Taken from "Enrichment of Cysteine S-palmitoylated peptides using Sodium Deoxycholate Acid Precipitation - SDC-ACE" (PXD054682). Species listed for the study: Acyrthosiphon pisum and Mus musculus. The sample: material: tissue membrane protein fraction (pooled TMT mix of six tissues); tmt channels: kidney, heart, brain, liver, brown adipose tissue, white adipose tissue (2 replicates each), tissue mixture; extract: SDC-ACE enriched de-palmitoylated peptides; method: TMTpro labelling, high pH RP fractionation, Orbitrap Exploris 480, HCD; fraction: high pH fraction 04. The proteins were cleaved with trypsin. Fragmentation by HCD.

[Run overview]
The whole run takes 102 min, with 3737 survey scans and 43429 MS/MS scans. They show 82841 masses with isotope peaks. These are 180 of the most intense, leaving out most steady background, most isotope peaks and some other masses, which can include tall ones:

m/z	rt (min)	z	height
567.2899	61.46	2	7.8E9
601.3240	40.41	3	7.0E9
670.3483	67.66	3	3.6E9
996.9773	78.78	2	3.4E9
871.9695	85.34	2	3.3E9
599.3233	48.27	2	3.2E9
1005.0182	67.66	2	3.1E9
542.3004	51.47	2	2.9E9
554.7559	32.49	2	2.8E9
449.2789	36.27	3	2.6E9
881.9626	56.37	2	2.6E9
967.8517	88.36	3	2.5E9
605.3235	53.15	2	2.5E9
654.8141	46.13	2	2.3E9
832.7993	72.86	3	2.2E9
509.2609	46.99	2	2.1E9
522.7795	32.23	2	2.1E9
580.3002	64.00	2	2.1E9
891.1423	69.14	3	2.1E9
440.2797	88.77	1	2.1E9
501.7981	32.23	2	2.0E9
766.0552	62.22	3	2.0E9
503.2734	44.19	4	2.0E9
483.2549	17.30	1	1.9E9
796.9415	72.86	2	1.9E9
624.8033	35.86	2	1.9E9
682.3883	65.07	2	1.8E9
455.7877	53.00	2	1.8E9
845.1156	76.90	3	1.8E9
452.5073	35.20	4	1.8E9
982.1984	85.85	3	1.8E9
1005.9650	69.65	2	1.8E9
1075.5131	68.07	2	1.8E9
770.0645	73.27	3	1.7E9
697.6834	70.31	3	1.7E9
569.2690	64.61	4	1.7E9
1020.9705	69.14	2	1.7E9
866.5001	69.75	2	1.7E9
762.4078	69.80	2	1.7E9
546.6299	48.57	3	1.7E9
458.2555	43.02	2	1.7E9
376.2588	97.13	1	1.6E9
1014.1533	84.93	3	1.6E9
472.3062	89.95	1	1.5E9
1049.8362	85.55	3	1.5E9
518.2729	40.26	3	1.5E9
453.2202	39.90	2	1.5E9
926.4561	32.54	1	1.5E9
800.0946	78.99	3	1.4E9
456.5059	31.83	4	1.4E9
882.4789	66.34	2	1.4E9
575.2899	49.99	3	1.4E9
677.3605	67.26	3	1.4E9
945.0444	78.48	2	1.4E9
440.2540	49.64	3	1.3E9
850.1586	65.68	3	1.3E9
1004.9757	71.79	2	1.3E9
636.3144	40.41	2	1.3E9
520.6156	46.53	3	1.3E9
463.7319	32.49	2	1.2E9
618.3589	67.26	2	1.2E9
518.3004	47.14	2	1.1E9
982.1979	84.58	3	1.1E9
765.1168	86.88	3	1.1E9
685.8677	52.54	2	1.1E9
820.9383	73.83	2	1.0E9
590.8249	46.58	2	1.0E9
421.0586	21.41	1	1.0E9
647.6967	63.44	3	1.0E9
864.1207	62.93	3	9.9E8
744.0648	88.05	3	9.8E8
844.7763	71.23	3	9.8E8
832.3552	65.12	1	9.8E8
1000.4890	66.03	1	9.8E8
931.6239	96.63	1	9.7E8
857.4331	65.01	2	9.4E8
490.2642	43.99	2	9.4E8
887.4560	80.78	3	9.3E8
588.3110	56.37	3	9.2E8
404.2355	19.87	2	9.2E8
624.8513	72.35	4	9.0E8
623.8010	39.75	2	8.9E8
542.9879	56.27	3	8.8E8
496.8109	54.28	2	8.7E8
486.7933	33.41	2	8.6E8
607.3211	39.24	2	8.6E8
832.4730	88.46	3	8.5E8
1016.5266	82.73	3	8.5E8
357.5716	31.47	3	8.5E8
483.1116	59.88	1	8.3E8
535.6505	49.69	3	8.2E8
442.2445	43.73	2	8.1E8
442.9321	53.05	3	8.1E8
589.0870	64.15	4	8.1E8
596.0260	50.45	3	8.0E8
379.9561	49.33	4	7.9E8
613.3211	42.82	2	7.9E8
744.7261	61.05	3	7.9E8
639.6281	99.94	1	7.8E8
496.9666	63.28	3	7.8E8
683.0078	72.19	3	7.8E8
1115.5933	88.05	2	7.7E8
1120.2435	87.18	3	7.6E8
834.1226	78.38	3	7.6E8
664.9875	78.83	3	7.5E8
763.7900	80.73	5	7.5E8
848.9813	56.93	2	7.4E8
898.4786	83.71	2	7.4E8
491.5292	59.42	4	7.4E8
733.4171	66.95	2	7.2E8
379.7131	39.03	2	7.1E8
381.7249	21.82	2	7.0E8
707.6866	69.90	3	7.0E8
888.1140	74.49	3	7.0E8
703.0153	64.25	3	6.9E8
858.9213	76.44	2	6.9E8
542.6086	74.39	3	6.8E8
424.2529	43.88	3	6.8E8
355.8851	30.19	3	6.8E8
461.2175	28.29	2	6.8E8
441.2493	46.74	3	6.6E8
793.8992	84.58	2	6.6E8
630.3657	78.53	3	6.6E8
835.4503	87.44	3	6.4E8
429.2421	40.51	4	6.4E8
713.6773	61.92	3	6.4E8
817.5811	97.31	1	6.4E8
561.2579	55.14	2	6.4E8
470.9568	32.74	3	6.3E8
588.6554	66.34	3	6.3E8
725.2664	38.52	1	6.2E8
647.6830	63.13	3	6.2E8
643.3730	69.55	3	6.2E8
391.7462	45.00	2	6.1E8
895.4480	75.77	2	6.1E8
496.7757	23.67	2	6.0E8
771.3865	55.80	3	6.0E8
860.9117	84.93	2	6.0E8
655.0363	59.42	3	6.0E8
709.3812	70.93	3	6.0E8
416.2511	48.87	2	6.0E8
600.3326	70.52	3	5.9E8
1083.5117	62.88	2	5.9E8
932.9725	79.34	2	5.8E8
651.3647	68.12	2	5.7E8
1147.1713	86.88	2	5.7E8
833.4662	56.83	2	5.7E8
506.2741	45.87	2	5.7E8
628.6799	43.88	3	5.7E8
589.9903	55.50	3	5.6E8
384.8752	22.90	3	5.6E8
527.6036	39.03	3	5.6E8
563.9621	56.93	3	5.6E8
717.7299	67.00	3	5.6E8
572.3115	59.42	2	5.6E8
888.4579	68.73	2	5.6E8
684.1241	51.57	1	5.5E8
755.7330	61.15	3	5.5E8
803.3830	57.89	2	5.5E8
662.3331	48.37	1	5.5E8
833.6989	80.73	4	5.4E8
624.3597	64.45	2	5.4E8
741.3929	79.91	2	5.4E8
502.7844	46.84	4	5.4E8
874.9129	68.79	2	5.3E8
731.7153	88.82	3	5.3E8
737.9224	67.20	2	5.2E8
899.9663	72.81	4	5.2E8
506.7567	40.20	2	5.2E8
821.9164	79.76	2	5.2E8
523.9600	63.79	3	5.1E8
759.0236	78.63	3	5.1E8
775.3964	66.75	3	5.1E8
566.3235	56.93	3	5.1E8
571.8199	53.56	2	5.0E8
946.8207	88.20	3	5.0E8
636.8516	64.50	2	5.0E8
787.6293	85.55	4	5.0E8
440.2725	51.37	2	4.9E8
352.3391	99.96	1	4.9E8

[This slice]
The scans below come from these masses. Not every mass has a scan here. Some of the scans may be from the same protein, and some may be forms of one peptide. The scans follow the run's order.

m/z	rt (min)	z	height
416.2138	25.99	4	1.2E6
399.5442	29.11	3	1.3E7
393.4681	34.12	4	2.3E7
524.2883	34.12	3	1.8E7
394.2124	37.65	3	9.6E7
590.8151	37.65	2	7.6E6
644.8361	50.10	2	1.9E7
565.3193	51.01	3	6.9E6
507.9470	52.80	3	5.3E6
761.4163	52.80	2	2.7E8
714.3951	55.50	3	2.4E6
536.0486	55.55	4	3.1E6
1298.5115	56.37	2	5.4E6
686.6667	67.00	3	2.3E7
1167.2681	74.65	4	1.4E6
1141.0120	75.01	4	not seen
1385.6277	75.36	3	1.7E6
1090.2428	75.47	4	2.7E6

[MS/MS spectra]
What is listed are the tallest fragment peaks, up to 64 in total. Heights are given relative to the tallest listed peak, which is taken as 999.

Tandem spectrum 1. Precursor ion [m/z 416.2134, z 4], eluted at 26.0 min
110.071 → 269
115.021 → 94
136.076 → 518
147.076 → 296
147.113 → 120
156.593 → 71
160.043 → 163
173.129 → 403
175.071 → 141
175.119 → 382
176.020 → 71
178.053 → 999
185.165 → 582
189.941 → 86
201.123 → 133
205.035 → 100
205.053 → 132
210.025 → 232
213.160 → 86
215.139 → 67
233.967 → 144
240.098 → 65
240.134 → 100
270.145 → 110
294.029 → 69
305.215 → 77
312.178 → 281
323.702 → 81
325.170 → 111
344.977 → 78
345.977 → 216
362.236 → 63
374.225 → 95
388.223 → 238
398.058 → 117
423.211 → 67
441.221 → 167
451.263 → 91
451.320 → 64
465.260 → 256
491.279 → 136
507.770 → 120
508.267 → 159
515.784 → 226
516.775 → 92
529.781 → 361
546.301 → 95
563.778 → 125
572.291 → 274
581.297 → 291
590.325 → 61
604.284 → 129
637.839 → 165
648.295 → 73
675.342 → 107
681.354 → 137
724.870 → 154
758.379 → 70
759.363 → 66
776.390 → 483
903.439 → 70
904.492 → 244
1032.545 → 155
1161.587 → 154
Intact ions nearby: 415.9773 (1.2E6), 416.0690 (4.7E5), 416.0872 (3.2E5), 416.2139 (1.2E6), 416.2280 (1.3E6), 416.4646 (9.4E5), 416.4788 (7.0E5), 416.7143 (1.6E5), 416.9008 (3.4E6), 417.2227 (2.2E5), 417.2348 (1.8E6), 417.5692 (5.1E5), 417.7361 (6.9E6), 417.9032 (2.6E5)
Ions assigned:
m/z 110.071: imm. H
m/z 136.076: imm. Y
m/z 156.593: y2^2+
m/z 175.119: y1
m/z 305.215: whole tag
m/z 312.178: y2
m/z 323.702: b3^2+
m/z 362.236: b1
m/z 388.223: b4^2+
m/z 423.211: y3-H2O
m/z 441.221: y3
m/z 465.260: b6^2+
m/z 529.781: b7^2+
m/z 604.284: y4
Possible sequences: {"(tmtpro)-GQREPGEYEHR": "99%"}
Protein: Cell surface glycoprotein MUC18 (Mcam, Q8R2Y2)

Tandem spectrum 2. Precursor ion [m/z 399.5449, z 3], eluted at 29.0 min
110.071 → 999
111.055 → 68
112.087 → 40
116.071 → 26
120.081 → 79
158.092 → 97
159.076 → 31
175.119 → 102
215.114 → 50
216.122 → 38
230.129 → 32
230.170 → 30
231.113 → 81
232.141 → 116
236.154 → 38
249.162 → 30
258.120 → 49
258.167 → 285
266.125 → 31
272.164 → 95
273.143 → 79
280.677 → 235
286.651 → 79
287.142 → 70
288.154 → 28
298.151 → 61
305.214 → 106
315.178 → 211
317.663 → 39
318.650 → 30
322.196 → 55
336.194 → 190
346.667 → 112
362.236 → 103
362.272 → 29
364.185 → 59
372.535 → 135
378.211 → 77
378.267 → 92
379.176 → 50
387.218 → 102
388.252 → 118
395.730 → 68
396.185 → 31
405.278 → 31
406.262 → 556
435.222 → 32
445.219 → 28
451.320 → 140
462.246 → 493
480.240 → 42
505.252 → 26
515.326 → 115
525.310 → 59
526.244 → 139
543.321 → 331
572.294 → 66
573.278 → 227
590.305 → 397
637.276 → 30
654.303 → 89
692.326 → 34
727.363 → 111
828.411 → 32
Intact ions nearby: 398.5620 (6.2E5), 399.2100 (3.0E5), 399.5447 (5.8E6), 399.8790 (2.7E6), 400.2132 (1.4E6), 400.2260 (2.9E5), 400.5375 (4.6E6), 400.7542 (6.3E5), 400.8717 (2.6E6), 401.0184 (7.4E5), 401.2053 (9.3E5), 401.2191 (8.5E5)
Ions assigned:
m/z 110.071: imm. H
m/z 112.087: imm. R-NH3
m/z 120.081: imm. F
m/z 158.092: y1-NH3
m/z 175.119: y1
m/z 215.114: y2-NH3
m/z 232.141: y2
m/z 266.125: HQ internal
m/z 272.164: b2^2+
m/z 305.214: whole tag
m/z 315.178: y3-CH4SO
m/z 336.194: b3^2+
m/z 364.185: y6-CH4SO^2+
m/z 378.211: precursor-CH4SO^3+
m/z 378.267: a1
m/z 379.176: y3
m/z 396.185: y6^2+
m/z 406.262: b1
m/z 462.246: y4-CH4SO
m/z 515.326: a2
m/z 525.310: b2-H2O
m/z 526.244: y4
m/z 543.321: b2
m/z 590.305: y5-CH4SO
m/z 637.276: y5-NH3
m/z 654.303: y5
m/z 727.363: y6-CH4SO
Possible sequences: {"(tmtpro)-THQFM(ox)GR": "99%"}
Protein: Sodium/potassium-transporting ATPase subunit beta-2 (Atp1b2, P14231)

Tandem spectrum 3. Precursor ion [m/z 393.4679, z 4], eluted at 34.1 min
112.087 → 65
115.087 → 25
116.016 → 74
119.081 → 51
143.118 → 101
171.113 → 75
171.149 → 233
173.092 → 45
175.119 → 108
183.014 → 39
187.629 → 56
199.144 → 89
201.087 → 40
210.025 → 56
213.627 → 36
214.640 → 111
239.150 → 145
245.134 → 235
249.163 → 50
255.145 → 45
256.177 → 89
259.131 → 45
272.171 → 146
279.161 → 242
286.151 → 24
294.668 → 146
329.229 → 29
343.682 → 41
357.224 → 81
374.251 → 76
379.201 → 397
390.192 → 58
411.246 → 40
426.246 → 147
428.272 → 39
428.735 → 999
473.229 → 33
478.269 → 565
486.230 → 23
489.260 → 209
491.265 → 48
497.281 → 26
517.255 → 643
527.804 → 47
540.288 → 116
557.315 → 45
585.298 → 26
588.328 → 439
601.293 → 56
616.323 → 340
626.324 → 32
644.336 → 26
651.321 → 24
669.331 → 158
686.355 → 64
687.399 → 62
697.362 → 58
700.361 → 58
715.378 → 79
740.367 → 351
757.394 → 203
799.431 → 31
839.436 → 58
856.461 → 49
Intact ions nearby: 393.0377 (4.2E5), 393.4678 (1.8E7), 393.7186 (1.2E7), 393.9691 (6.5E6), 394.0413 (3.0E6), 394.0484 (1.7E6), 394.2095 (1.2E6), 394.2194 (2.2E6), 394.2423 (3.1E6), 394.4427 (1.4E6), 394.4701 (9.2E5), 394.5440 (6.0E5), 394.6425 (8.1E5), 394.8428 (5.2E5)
Ions assigned:
m/z 112.087: imm. R-NH3
m/z 143.118: VA-CO internal
m/z 171.113: VA internal
m/z 171.149: VV-CO internal
m/z 173.092: AE-CO internal
m/z 175.119: y1
m/z 199.144: VV internal
m/z 201.087: AE internal
m/z 214.640: y3^2+
m/z 239.150: b2-NH3
m/z 255.145: y2-NH3
m/z 256.177: b2
m/z 259.131: b4^2+
m/z 272.171: y2
m/z 279.161: y4^2+
m/z 286.151: ER internal
m/z 329.229: a3
m/z 343.682: y5^2+
m/z 357.224: b3
m/z 379.201: y6^2+
m/z 411.246: y3-NH3
m/z 428.272: y3
m/z 428.735: y7^2+
m/z 478.269: y8^2+
m/z 486.230: AEER internal
m/z 489.260: a4
m/z 491.265: y12^3+
m/z 517.255: b4
m/z 527.804: y9^2+
m/z 540.288: y4-NH3
m/z 557.315: y4
m/z 588.328: a5
m/z 616.323: b5
m/z 669.331: y5-NH3
m/z 686.355: y5
m/z 740.367: y6-NH3
m/z 757.394: y6
m/z 839.436: y7-NH3
m/z 856.461: y7
Possible sequences: {"VRTC(cam)VVVAEERPR": "99%"}
Protein: Disco interacting protein 2 homolog C (Dip2c, E9PWR4)

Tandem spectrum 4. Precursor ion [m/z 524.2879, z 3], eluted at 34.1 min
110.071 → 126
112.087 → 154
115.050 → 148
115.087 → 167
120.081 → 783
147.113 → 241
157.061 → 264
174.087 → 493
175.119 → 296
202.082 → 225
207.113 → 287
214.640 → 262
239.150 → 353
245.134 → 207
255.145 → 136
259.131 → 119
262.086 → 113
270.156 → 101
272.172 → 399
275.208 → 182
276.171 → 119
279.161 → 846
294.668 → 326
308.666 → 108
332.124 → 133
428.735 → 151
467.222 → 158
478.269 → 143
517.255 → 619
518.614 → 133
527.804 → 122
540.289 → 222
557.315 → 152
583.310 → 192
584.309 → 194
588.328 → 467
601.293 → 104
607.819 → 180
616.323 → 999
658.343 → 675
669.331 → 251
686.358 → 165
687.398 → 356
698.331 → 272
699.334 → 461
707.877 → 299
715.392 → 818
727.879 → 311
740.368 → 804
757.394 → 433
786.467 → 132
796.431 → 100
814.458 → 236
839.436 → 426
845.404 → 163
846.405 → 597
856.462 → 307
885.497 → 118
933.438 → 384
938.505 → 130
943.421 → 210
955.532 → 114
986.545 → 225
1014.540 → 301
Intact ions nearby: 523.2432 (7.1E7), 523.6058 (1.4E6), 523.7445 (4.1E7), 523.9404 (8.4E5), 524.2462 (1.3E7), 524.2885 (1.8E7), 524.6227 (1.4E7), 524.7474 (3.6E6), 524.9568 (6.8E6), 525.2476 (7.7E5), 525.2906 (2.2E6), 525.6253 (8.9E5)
The same neutral mass as scan 3, in a different charge state and at about the same time. The peaks in common include scan 3's y4, y4^2+, y5, y6, y7, y7^2+, y8^2+ and y9^2+.
Ions assigned:
m/z 112.087: imm. R-NH3
m/z 120.081: b2-NH3^2+
m/z 175.119: y1
m/z 214.640: y3^2+
m/z 239.150: b2-NH3
m/z 255.145: y2-NH3
m/z 259.131: b4^2+
m/z 262.086: TC(cam) internal
m/z 270.156: y4-H2O^2+
m/z 272.172: y2
m/z 279.161: y4^2+
m/z 308.666: b5^2+
m/z 428.735: y7^2+
m/z 478.269: y8^2+
m/z 517.255: b4
m/z 518.614: precursor-NH3^3+
m/z 527.804: y9^2+
m/z 540.289: y4-NH3
m/z 557.315: y4
m/z 588.328: a5
m/z 607.819: y10^2+
m/z 616.323: b5
m/z 658.343: y11^2+
m/z 669.331: y5-NH3
m/z 686.358: y5
m/z 687.398: a6
m/z 715.392: b6
m/z 727.879: y12-NH3^2+
m/z 740.368: y6-NH3
m/z 757.394: y6
m/z 786.467: a7
m/z 814.458: b7
m/z 839.436: y7-NH3
m/z 856.462: y7
m/z 885.497: b8
m/z 938.505: y8-NH3
m/z 955.532: y8
m/z 986.545: a9
m/z 1014.540: b9
Possible sequences: {"VRTC(cam)VVVAEERPR": "99%"}
Protein: Disco interacting protein 2 homolog C (Dip2c, E9PWR4)

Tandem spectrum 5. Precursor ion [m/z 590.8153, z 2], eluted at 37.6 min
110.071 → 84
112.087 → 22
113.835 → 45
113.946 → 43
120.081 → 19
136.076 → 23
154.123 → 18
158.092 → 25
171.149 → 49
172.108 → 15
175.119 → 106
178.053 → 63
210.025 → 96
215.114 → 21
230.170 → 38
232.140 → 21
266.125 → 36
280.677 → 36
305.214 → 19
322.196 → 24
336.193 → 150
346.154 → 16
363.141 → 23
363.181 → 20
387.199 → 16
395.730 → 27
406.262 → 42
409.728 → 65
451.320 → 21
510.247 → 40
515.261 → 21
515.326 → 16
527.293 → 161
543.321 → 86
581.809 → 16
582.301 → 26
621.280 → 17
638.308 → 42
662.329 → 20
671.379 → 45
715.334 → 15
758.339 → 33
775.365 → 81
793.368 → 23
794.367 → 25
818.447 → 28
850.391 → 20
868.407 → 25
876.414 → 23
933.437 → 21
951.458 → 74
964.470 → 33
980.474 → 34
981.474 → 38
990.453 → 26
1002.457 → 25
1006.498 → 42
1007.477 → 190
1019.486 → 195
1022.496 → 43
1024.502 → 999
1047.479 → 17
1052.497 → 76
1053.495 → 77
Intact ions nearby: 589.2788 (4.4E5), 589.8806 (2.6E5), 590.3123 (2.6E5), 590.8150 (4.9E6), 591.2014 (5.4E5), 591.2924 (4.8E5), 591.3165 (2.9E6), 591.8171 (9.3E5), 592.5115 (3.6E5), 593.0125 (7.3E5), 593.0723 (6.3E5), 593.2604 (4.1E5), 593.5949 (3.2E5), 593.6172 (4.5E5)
Compared with scan 2, this peptide measures about 16.00 Da lighter. Recurring here: that scan's b1, b2, y1 and y2. Moved by the same mass: scan 2's y3 to 363.181, y4 to 510.247, y5 to 638.308.
Ions assigned:
m/z 110.071: imm. H
m/z 112.087: imm. R-NH3
m/z 120.081: imm. F
m/z 158.092: y1-NH3
m/z 175.119: y1
m/z 215.114: y2-NH3
m/z 232.140: y2
m/z 305.214: whole tag
m/z 346.154: y3-NH3
m/z 363.181: y3
m/z 406.262: b1
m/z 409.728: b4^2+
m/z 510.247: y4
m/z 515.326: a2
m/z 543.321: b2
m/z 581.809: precursor-H2O^2+
m/z 582.301: precursor-NH3^2+
m/z 621.280: y5-NH3
m/z 638.308: y5
m/z 671.379: b3
m/z 758.339: y6-NH3
m/z 775.365: y6
m/z 818.447: b4
Possible sequences: {"(tmtpro)-THQFMGR": "99%"}
Protein: Sodium/potassium-transporting ATPase subunit beta-2 (Atp1b2, P14231)

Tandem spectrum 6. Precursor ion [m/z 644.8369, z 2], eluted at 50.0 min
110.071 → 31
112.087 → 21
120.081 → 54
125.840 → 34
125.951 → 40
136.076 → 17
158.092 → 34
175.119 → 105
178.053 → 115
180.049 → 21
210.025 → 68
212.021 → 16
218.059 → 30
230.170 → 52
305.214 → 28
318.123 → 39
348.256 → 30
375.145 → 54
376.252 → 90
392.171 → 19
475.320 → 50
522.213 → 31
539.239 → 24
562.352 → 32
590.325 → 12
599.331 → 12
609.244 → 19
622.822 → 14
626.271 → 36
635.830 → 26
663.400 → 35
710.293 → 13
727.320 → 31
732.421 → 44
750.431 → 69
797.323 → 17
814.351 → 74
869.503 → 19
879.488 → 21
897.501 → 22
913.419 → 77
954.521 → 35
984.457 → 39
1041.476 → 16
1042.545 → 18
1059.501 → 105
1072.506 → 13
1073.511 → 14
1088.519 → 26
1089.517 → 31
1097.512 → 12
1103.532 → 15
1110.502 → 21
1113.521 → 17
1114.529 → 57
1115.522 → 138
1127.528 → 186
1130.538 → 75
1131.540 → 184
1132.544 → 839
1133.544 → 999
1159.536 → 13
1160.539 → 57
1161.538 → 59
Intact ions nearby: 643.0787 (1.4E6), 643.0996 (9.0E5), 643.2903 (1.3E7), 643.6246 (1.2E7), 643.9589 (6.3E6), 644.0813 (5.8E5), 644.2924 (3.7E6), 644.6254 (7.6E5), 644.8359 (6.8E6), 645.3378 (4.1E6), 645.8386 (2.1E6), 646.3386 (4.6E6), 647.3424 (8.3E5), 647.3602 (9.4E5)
Ions assigned:
m/z 112.087: imm. R-NH3
m/z 120.081: imm. F
m/z 158.092: y1-NH3
m/z 175.119: y1
m/z 305.214: whole tag
m/z 318.123: y2-NH3
m/z 348.256: a1
m/z 375.145: y3-NH3
m/z 376.252: b1
m/z 392.171: y3
m/z 475.320: b2
m/z 522.213: y4-NH3
m/z 539.239: y4
m/z 562.352: b3
m/z 609.244: y5-NH3
m/z 626.271: y5
m/z 635.830: precursor-H2O^2+
m/z 663.400: b4
m/z 710.293: y6-NH3
m/z 727.320: y6
m/z 732.421: b5-H2O
m/z 750.431: b5
m/z 797.323: y7-NH3
m/z 814.351: y7
m/z 869.503: a6
m/z 879.488: b6-H2O
m/z 897.501: b6
m/z 913.419: y8
m/z 954.521: b7
Possible sequences: {"(tmtpro)-AVSTSFGC(cam)R": "99%"}
Protein: Disco interacting protein 2 homolog C (Dip2c, E9PWR4)

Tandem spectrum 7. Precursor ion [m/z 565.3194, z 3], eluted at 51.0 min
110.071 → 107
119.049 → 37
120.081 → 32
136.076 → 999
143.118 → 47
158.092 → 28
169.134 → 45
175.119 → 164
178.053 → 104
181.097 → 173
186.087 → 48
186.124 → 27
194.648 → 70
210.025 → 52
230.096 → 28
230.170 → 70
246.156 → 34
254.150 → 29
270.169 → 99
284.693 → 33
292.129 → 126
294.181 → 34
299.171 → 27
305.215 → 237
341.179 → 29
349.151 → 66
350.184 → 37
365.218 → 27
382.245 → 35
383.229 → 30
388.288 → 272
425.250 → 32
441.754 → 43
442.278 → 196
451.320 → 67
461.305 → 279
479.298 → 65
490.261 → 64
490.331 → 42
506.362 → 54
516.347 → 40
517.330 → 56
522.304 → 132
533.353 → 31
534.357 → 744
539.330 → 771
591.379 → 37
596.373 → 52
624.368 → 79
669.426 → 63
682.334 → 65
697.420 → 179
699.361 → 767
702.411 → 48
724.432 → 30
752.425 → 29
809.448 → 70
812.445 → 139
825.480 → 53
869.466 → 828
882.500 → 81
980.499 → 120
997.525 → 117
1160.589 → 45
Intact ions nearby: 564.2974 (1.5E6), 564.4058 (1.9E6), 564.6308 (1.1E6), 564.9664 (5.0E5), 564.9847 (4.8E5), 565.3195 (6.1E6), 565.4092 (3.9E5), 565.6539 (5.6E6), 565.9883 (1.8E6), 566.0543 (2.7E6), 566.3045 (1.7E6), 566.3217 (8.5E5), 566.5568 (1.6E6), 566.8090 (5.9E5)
Ions assigned:
m/z 136.076: imm. Y
m/z 158.092: y1-NH3
m/z 175.119: y1
m/z 186.087: QG internal
m/z 246.156: y2
m/z 270.169: y5^2+
m/z 292.129: YQ internal
m/z 294.181: PPV internal
m/z 299.171: QGI internal
m/z 305.215: whole tag
m/z 349.151: YQG internal
m/z 350.184: y6^2+
m/z 365.218: PPVA internal
m/z 425.250: y4-NH3
m/z 441.754: b5^2+
m/z 442.278: y4
m/z 506.362: a2
m/z 516.347: b2-H2O
m/z 517.330: b2-NH3
m/z 522.304: y5-NH3
m/z 534.357: b2
m/z 539.330: y5
m/z 596.373: K(tmtpro)Y internal
m/z 669.426: a3
m/z 682.334: y6-NH3
m/z 697.420: b3
m/z 699.361: y6
m/z 724.432: K(tmtpro)YQ internal
m/z 812.445: y7
m/z 825.480: b4
m/z 869.466: y8
m/z 882.500: b5
m/z 980.499: y9-NH3
m/z 997.525: y9
m/z 1160.589: y10
Possible sequences: {"TK(tmtpro)YQGIC(cam)PPVAR": "99%"}
Protein: Angiotensin-converting enzyme (Ace, P09470)

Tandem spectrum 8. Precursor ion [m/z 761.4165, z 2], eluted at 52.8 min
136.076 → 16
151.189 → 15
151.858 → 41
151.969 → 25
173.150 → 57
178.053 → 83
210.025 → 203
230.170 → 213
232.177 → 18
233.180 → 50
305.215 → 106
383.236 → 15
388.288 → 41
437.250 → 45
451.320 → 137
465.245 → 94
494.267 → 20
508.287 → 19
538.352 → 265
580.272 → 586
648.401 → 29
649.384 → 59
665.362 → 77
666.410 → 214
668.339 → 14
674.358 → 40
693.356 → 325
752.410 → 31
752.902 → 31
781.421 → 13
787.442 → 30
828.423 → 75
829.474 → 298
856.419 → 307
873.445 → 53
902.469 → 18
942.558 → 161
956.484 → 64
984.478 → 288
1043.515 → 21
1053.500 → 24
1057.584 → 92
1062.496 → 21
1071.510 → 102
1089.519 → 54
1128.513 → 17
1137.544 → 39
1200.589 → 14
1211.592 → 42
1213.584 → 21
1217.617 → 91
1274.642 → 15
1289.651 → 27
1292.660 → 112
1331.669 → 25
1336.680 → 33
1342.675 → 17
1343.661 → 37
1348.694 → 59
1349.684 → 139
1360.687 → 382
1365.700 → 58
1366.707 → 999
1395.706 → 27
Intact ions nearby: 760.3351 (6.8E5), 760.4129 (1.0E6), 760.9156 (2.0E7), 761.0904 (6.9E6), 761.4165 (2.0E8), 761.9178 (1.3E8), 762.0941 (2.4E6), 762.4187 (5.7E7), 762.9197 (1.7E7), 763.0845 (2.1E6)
Ions assigned:
m/z 136.076: imm. Y
m/z 305.215: whole tag
m/z 437.250: a1
m/z 451.320: y1
m/z 465.245: b1
m/z 538.352: y2
m/z 580.272: b2
m/z 648.401: y3-H2O
m/z 649.384: y3-NH3
m/z 665.362: a3
m/z 666.410: y3
m/z 693.356: b3
m/z 752.410: precursor-H2O^2+
m/z 752.902: precursor-NH3^2+
m/z 828.423: a4
m/z 829.474: y4
m/z 856.419: b4
m/z 942.558: y5
m/z 956.484: a5
m/z 984.478: b5
m/z 1043.515: a6
m/z 1053.500: b6-H2O
m/z 1057.584: y6
m/z 1071.510: b6
Possible sequences: {"(tmtpro)-C(cam)DIYQSK(tmtpro)": "99%"}
Protein: Angiotensin-converting enzyme (Ace, P09470)

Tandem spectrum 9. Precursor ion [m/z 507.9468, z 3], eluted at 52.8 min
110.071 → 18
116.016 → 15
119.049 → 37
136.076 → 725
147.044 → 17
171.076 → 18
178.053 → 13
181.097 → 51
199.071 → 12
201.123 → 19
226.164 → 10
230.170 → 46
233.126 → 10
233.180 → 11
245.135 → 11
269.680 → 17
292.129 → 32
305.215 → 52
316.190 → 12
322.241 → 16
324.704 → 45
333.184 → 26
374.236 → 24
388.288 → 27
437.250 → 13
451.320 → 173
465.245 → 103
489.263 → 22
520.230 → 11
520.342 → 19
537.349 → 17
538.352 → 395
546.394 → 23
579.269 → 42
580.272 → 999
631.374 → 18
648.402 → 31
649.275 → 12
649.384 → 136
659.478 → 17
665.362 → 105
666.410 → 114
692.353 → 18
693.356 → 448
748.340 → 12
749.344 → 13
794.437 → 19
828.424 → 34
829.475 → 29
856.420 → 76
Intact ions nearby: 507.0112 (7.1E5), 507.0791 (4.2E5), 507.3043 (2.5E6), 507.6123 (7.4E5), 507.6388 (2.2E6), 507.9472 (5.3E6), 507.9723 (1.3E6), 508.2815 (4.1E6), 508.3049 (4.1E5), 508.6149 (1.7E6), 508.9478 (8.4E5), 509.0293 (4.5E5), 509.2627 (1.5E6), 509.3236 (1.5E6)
The same neutral mass as scan 8, at another charge and at about the same time. Shared peaks include scan 8's b1, b2, b3, b4, y1, y2, y3 and y4.
Ions assigned:
m/z 136.076: imm. Y
m/z 226.164: y1^2+
m/z 269.680: y2^2+
m/z 292.129: YQ internal
m/z 305.215: whole tag
m/z 324.704: y3-H2O^2+
m/z 437.250: a1
m/z 451.320: y1
m/z 465.245: b1
m/z 520.342: y2-H2O
m/z 538.352: y2
m/z 580.272: b2
m/z 648.402: y3-H2O
m/z 649.384: y3-NH3
m/z 665.362: a3
m/z 666.410: y3
m/z 693.356: b3
m/z 828.424: a4
m/z 829.475: y4
m/z 856.420: b4
Possible sequences: {"(tmtpro)-C(cam)DIYQSK(tmtpro)": "99%"}
Protein: Angiotensin-converting enzyme (Ace, P09470)

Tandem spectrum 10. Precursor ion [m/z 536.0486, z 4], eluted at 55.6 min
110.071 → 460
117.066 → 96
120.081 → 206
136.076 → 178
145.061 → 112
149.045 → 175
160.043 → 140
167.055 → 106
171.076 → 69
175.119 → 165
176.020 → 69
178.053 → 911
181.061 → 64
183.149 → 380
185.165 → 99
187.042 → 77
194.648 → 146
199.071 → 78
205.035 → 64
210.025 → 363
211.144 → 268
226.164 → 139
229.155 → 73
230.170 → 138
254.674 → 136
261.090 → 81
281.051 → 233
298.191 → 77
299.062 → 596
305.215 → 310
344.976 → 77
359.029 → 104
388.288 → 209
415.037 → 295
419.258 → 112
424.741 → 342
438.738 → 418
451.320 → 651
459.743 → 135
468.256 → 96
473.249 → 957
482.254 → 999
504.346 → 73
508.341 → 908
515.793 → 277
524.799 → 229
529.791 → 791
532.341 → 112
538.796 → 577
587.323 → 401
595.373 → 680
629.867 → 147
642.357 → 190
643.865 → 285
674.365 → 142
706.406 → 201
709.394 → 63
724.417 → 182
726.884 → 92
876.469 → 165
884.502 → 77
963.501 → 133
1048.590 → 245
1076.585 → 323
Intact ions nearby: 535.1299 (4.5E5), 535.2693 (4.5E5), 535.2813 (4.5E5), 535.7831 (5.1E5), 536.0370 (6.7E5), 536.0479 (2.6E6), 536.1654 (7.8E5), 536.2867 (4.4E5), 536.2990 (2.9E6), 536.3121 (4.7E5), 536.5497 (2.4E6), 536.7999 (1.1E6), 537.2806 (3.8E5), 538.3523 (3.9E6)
Ions assigned:
m/z 110.071: imm. H
m/z 117.066: GS-CO internal
m/z 145.061: GS internal
m/z 183.149: LP-CO internal
m/z 185.165: a2
m/z 211.144: LP internal
m/z 226.164: y1^2+
m/z 254.674: y2^2+
m/z 261.090: ME internal
m/z 298.191: y3^2+
m/z 305.215: whole tag
m/z 438.738: b8^2+
m/z 451.320: y1
m/z 468.256: y10^3+
m/z 473.249: b9-H2O^2+
m/z 482.254: b9^2+
m/z 508.341: y2
m/z 529.791: b10-H2O^2+
m/z 538.796: b10^2+
m/z 587.323: b11^2+
m/z 595.373: y3
m/z 642.357: b6
m/z 643.865: b12^2+
m/z 706.406: y4-H2O
m/z 724.417: y4
m/z 876.469: b8
m/z 963.501: b9
m/z 1048.590: a10
m/z 1076.585: b10
Possible sequences: {"LVERGSPHSLPLMESGK(tmtpro)": "99%"}
Protein: Disco interacting protein 2 homolog C (Dip2c, E9PWR4)

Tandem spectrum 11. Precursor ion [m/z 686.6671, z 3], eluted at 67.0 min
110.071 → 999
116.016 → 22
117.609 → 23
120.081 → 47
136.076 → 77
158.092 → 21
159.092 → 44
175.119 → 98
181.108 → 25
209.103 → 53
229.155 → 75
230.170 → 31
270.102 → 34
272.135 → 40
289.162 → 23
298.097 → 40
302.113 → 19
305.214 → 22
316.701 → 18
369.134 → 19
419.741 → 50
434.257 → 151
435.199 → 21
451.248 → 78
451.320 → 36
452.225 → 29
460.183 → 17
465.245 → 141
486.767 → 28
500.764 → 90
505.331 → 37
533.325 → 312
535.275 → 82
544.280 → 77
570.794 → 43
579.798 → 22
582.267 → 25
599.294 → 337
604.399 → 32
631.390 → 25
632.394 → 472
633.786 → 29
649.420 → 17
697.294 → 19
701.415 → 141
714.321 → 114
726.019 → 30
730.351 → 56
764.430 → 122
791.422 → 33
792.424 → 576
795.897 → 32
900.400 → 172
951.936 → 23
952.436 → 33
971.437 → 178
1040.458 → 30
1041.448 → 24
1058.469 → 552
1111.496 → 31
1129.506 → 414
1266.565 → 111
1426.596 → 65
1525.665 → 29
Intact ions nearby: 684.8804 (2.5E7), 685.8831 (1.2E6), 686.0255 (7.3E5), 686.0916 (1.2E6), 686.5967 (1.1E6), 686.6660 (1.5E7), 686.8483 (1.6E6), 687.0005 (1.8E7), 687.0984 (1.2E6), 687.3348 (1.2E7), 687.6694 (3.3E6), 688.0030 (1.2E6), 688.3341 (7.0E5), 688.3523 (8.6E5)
Ions assigned:
m/z 110.071: imm. H
m/z 120.081: imm. F
m/z 136.076: imm. Y
m/z 158.092: y1-NH3
m/z 159.092: imm. W
m/z 175.119: y1
m/z 181.108: HA-CO internal
m/z 209.103: HA internal
m/z 270.102: C(cam)H-CO internal
m/z 272.135: y2-NH3
m/z 289.162: y2
m/z 298.097: C(cam)H internal
m/z 302.113: WD internal
m/z 305.214: whole tag
m/z 369.134: C(cam)HA internal
m/z 434.257: b1
m/z 435.199: y3-NH3
m/z 452.225: y3
m/z 460.183: SAWD internal
m/z 465.245: b5^2+
m/z 500.764: b6^2+
m/z 505.331: a2
m/z 533.325: b2
m/z 535.275: b7-H2O^2+
m/z 544.280: b7^2+
m/z 570.794: b8-H2O^2+
m/z 579.798: b8^2+
m/z 582.267: y4-NH3
m/z 599.294: y4
m/z 604.399: a3
m/z 632.394: b3
m/z 633.786: y10^2+
m/z 697.294: y5-NH3
m/z 714.321: y5
m/z 730.351: b10^2+
m/z 764.430: a4
m/z 792.424: b4
m/z 900.400: y6
m/z 971.437: y7
m/z 1040.458: y8-H2O
m/z 1041.448: y8-NH3
m/z 1058.469: y8
m/z 1111.496: y9-H2O
m/z 1129.506: y9
m/z 1266.565: y10
m/z 1426.596: y11
m/z 1525.665: y12
Possible sequences: {"(tmtpro)-EVVC(cam)HASAWDFYNR": "99%"}
Protein: Angiotensin-converting enzyme (Ace, P09470)

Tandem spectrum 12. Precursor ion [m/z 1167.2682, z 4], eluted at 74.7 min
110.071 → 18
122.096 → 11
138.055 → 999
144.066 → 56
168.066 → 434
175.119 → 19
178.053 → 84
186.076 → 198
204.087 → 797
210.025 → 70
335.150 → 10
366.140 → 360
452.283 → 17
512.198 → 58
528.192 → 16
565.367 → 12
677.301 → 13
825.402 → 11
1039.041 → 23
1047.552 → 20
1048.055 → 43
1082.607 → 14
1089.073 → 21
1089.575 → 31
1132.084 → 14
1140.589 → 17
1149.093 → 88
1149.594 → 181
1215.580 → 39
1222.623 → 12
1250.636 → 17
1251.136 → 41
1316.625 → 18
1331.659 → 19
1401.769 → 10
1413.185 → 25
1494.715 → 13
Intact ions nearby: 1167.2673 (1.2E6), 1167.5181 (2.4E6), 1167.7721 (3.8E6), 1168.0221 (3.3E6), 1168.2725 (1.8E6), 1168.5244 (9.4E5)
Ions assigned:
m/z 138.055: HexNAc fragment
m/z 144.066: HexNAc fragment
m/z 168.066: HexNAc-2H2O
m/z 175.119: y1
m/z 186.076: HexNAc-H2O
m/z 204.087: HexNAc
m/z 335.150: y2
m/z 366.140: HexHexNAc
m/z 452.283: b1
m/z 512.198: HexHexNAcFuc
m/z 528.192: Hex2HexNAc
m/z 565.367: b2
m/z 677.301: y5
m/z 1047.552: Y0^2+
m/z 1048.055: Y0^2+ 13C
m/z 1149.093: Y1^2+
m/z 1149.594: Y1^2+ 13C
m/z 1215.580: y10
m/z 1250.636: Y2^2+
m/z 1251.136: Y2^2+ 13C
m/z 1316.625: y11
m/z 1331.659: Y3^2+
Possible sequences: {"(tmtpro)-FLNVTPNVEVNVEC(cam)R, glycosylated (about 2571 Da of glycan, composition uncertain), taking the precursor as the M+1 isotope peak": "90%"}
Protein: Sodium/potassium-transporting ATPase subunit beta-2 (Atp1b2, P14231)

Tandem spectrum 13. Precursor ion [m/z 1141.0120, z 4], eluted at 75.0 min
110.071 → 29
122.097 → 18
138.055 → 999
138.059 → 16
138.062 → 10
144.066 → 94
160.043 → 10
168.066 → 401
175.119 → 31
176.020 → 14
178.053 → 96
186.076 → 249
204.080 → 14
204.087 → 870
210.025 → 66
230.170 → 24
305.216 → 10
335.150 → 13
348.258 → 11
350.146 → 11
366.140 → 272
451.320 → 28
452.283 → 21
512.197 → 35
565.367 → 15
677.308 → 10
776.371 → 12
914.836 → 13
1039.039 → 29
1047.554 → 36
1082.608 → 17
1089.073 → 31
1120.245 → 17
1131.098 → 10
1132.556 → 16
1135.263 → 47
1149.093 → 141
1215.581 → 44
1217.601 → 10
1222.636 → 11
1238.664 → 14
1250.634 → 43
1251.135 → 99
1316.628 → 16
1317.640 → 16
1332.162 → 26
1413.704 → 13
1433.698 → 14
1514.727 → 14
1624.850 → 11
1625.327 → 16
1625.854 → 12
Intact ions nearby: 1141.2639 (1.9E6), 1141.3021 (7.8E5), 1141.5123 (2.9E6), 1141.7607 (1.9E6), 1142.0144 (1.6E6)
Ions assigned:
m/z 138.055: HexNAc fragment
m/z 144.066: HexNAc fragment
m/z 168.066: HexNAc-2H2O
m/z 175.119: y1
m/z 186.076: HexNAc-H2O
m/z 204.087: HexNAc
m/z 305.216: whole tag
m/z 335.150: y2
m/z 366.140: HexHexNAc
m/z 452.283: b1
m/z 512.197: HexHexNAcFuc
m/z 565.367: b2
m/z 677.308: y5
m/z 776.371: y6
m/z 1047.554: Y0^2+
m/z 1149.093: Y1^2+
m/z 1215.581: y10
m/z 1250.634: Y2^2+
m/z 1251.135: Y2^2+ 13C
m/z 1316.628: y11
m/z 1317.640: y11 13C
Possible sequences: {"(tmtpro)-FLNVTPNVEVNVEC(cam)R plus an N-glycan near 2467 Da; its composition is open": "90%"}
Protein: Sodium/potassium-transporting ATPase subunit beta-2 (Atp1b2, P14231)

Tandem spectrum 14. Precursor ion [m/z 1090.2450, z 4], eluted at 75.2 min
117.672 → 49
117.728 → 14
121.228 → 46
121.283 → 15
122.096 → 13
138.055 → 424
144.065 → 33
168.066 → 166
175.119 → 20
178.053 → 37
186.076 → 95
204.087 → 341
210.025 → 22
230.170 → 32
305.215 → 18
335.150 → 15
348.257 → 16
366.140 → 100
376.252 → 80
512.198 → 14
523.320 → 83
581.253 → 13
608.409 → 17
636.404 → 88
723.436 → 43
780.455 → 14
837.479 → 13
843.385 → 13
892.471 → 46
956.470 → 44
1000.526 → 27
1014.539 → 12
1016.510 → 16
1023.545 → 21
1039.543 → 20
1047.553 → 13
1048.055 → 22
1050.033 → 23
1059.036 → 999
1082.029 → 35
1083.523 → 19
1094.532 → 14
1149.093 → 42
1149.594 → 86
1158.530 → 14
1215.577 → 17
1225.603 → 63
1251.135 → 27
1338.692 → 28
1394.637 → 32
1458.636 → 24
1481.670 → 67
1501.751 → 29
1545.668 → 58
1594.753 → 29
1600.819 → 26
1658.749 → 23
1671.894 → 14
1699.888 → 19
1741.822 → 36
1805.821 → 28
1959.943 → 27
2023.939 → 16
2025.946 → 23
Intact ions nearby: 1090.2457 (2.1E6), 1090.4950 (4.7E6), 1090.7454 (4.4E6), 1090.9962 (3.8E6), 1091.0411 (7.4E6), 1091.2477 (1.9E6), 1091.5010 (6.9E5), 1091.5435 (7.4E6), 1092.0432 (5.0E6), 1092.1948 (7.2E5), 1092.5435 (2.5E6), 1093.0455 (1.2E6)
Ions assigned:
m/z 138.055: HexNAc fragment
m/z 144.065: HexNAc fragment
m/z 168.066: HexNAc-2H2O
m/z 175.119: y1
m/z 186.076: HexNAc-H2O
m/z 204.087: HexNAc
m/z 305.215: whole tag
m/z 335.150: y2
m/z 366.140: HexHexNAc
m/z 512.198: HexHexNAcFuc
m/z 1047.553: Y0^2+
m/z 1048.055: Y0^2+ 13C
m/z 1149.093: Y1^2+
m/z 1149.594: Y1^2+ 13C
m/z 1215.577: y10
Possible sequences: {"(tmtpro)-FLNVTPNVEVNVEC(cam)R plus an N-glycan near 2264 Da; its composition is open": "90%"}
Protein: Sodium/potassium-transporting ATPase subunit beta-2 (Atp1b2, P14231)

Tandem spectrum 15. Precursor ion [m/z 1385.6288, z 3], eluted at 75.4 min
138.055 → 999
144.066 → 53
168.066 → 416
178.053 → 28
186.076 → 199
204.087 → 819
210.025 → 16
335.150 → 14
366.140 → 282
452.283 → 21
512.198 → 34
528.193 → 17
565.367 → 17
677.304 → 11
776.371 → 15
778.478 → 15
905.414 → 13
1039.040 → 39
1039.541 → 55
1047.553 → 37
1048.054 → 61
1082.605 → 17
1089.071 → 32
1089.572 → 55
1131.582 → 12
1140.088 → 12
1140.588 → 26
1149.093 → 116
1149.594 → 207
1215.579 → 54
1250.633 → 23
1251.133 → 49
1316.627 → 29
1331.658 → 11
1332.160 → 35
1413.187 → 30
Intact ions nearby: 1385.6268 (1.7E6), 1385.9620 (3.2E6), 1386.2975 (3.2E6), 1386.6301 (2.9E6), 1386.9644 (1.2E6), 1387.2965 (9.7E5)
Ions assigned:
m/z 138.055: HexNAc fragment
m/z 144.066: HexNAc fragment
m/z 168.066: HexNAc-2H2O
m/z 186.076: HexNAc-H2O
m/z 204.087: HexNAc
m/z 335.150: y2
m/z 366.140: HexHexNAc
m/z 452.283: b1
m/z 512.198: HexHexNAcFuc
m/z 528.193: Hex2HexNAc
m/z 565.367: b2
m/z 677.304: y5
m/z 776.371: y6
m/z 778.478: b4
m/z 905.414: y7
m/z 1047.553: Y0^2+
m/z 1048.054: Y0^2+ 13C
m/z 1149.093: Y1^2+
m/z 1149.594: Y1^2+ 13C
m/z 1215.579: y10
m/z 1250.633: Y2^2+
m/z 1251.133: Y2^2+ 13C
m/z 1316.627: y11
m/z 1331.658: Y3^2+
Possible sequences: {"(tmtpro)-FLNVTPNVEVNVEC(cam)R plus an N-glycan near 2061 Da; its composition is open": "90%"}
Protein: Sodium/potassium-transporting ATPase subunit beta-2 (Atp1b2, P14231)

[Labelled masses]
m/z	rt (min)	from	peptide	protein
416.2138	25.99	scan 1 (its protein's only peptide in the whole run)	(tmtpro)-GQREPGEYEHR	Mcam (rests on one peptide)
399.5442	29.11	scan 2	(tmtpro)-THQFM(ox)GR	Atp1b2
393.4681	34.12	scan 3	VRTC(cam)VVVAEERPR	Dip2c
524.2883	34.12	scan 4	VRTC(cam)VVVAEERPR	Dip2c
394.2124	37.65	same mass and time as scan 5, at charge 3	(tmtpro)-THQFMGR	Atp1b2
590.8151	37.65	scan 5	(tmtpro)-THQFMGR	Atp1b2
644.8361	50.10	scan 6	(tmtpro)-AVSTSFGC(cam)R	Dip2c
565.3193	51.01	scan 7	TK(tmtpro)YQGIC(cam)PPVAR	Ace
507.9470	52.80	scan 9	(tmtpro)-C(cam)DIYQSK(tmtpro)	Ace
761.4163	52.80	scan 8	(tmtpro)-C(cam)DIYQSK(tmtpro)	Ace
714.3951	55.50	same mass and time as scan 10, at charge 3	LVERGSPHSLPLMESGK(tmtpro)	Dip2c
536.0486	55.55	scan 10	LVERGSPHSLPLMESGK(tmtpro)	Dip2c
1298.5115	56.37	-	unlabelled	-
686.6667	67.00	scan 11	(tmtpro)-EVVC(cam)HASAWDFYNR	Ace
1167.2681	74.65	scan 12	(tmtpro)-FLNVTPNVEVNVEC(cam)R plus an N-glycan near 2571 Da; its composition is open, taking the precursor as the M+1 isotope peak	Atp1b2
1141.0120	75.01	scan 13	(tmtpro)-FLNVTPNVEVNVEC(cam)R with an N-glycan of about 2467 Da, composition not settled	Atp1b2
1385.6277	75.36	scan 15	(tmtpro)-FLNVTPNVEVNVEC(cam)R, glycosylated (about 2061 Da of glycan, composition uncertain)	Atp1b2
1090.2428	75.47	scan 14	(tmtpro)-FLNVTPNVEVNVEC(cam)R carrying about 2264 Da of N-glycan of unsettled composition	Atp1b2

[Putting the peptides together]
- Scans 2, 5, 12, 13, 14 and 15: 2 peptides of Sodium/potassium-transporting ATPase subunit beta-2 (Atp1b2, P14231). These scans cover residues 26-32 and 248-262 of its 290 residues.
- Scans 3, 4, 6 and 10: 3 peptides of Disco interacting protein 2 homolog C (Dip2c, E9PWR4). These scans cover residues 1261-1273, 1293-1301 and 1333-1349 of its 1557 residues.
- Scans 7, 8, 9 and 11: 3 peptides of Angiotensin-converting enzyme (Ace, P09470). These scans cover residues 361-374, 502-513 and 1160-1166 of its 1312 residues.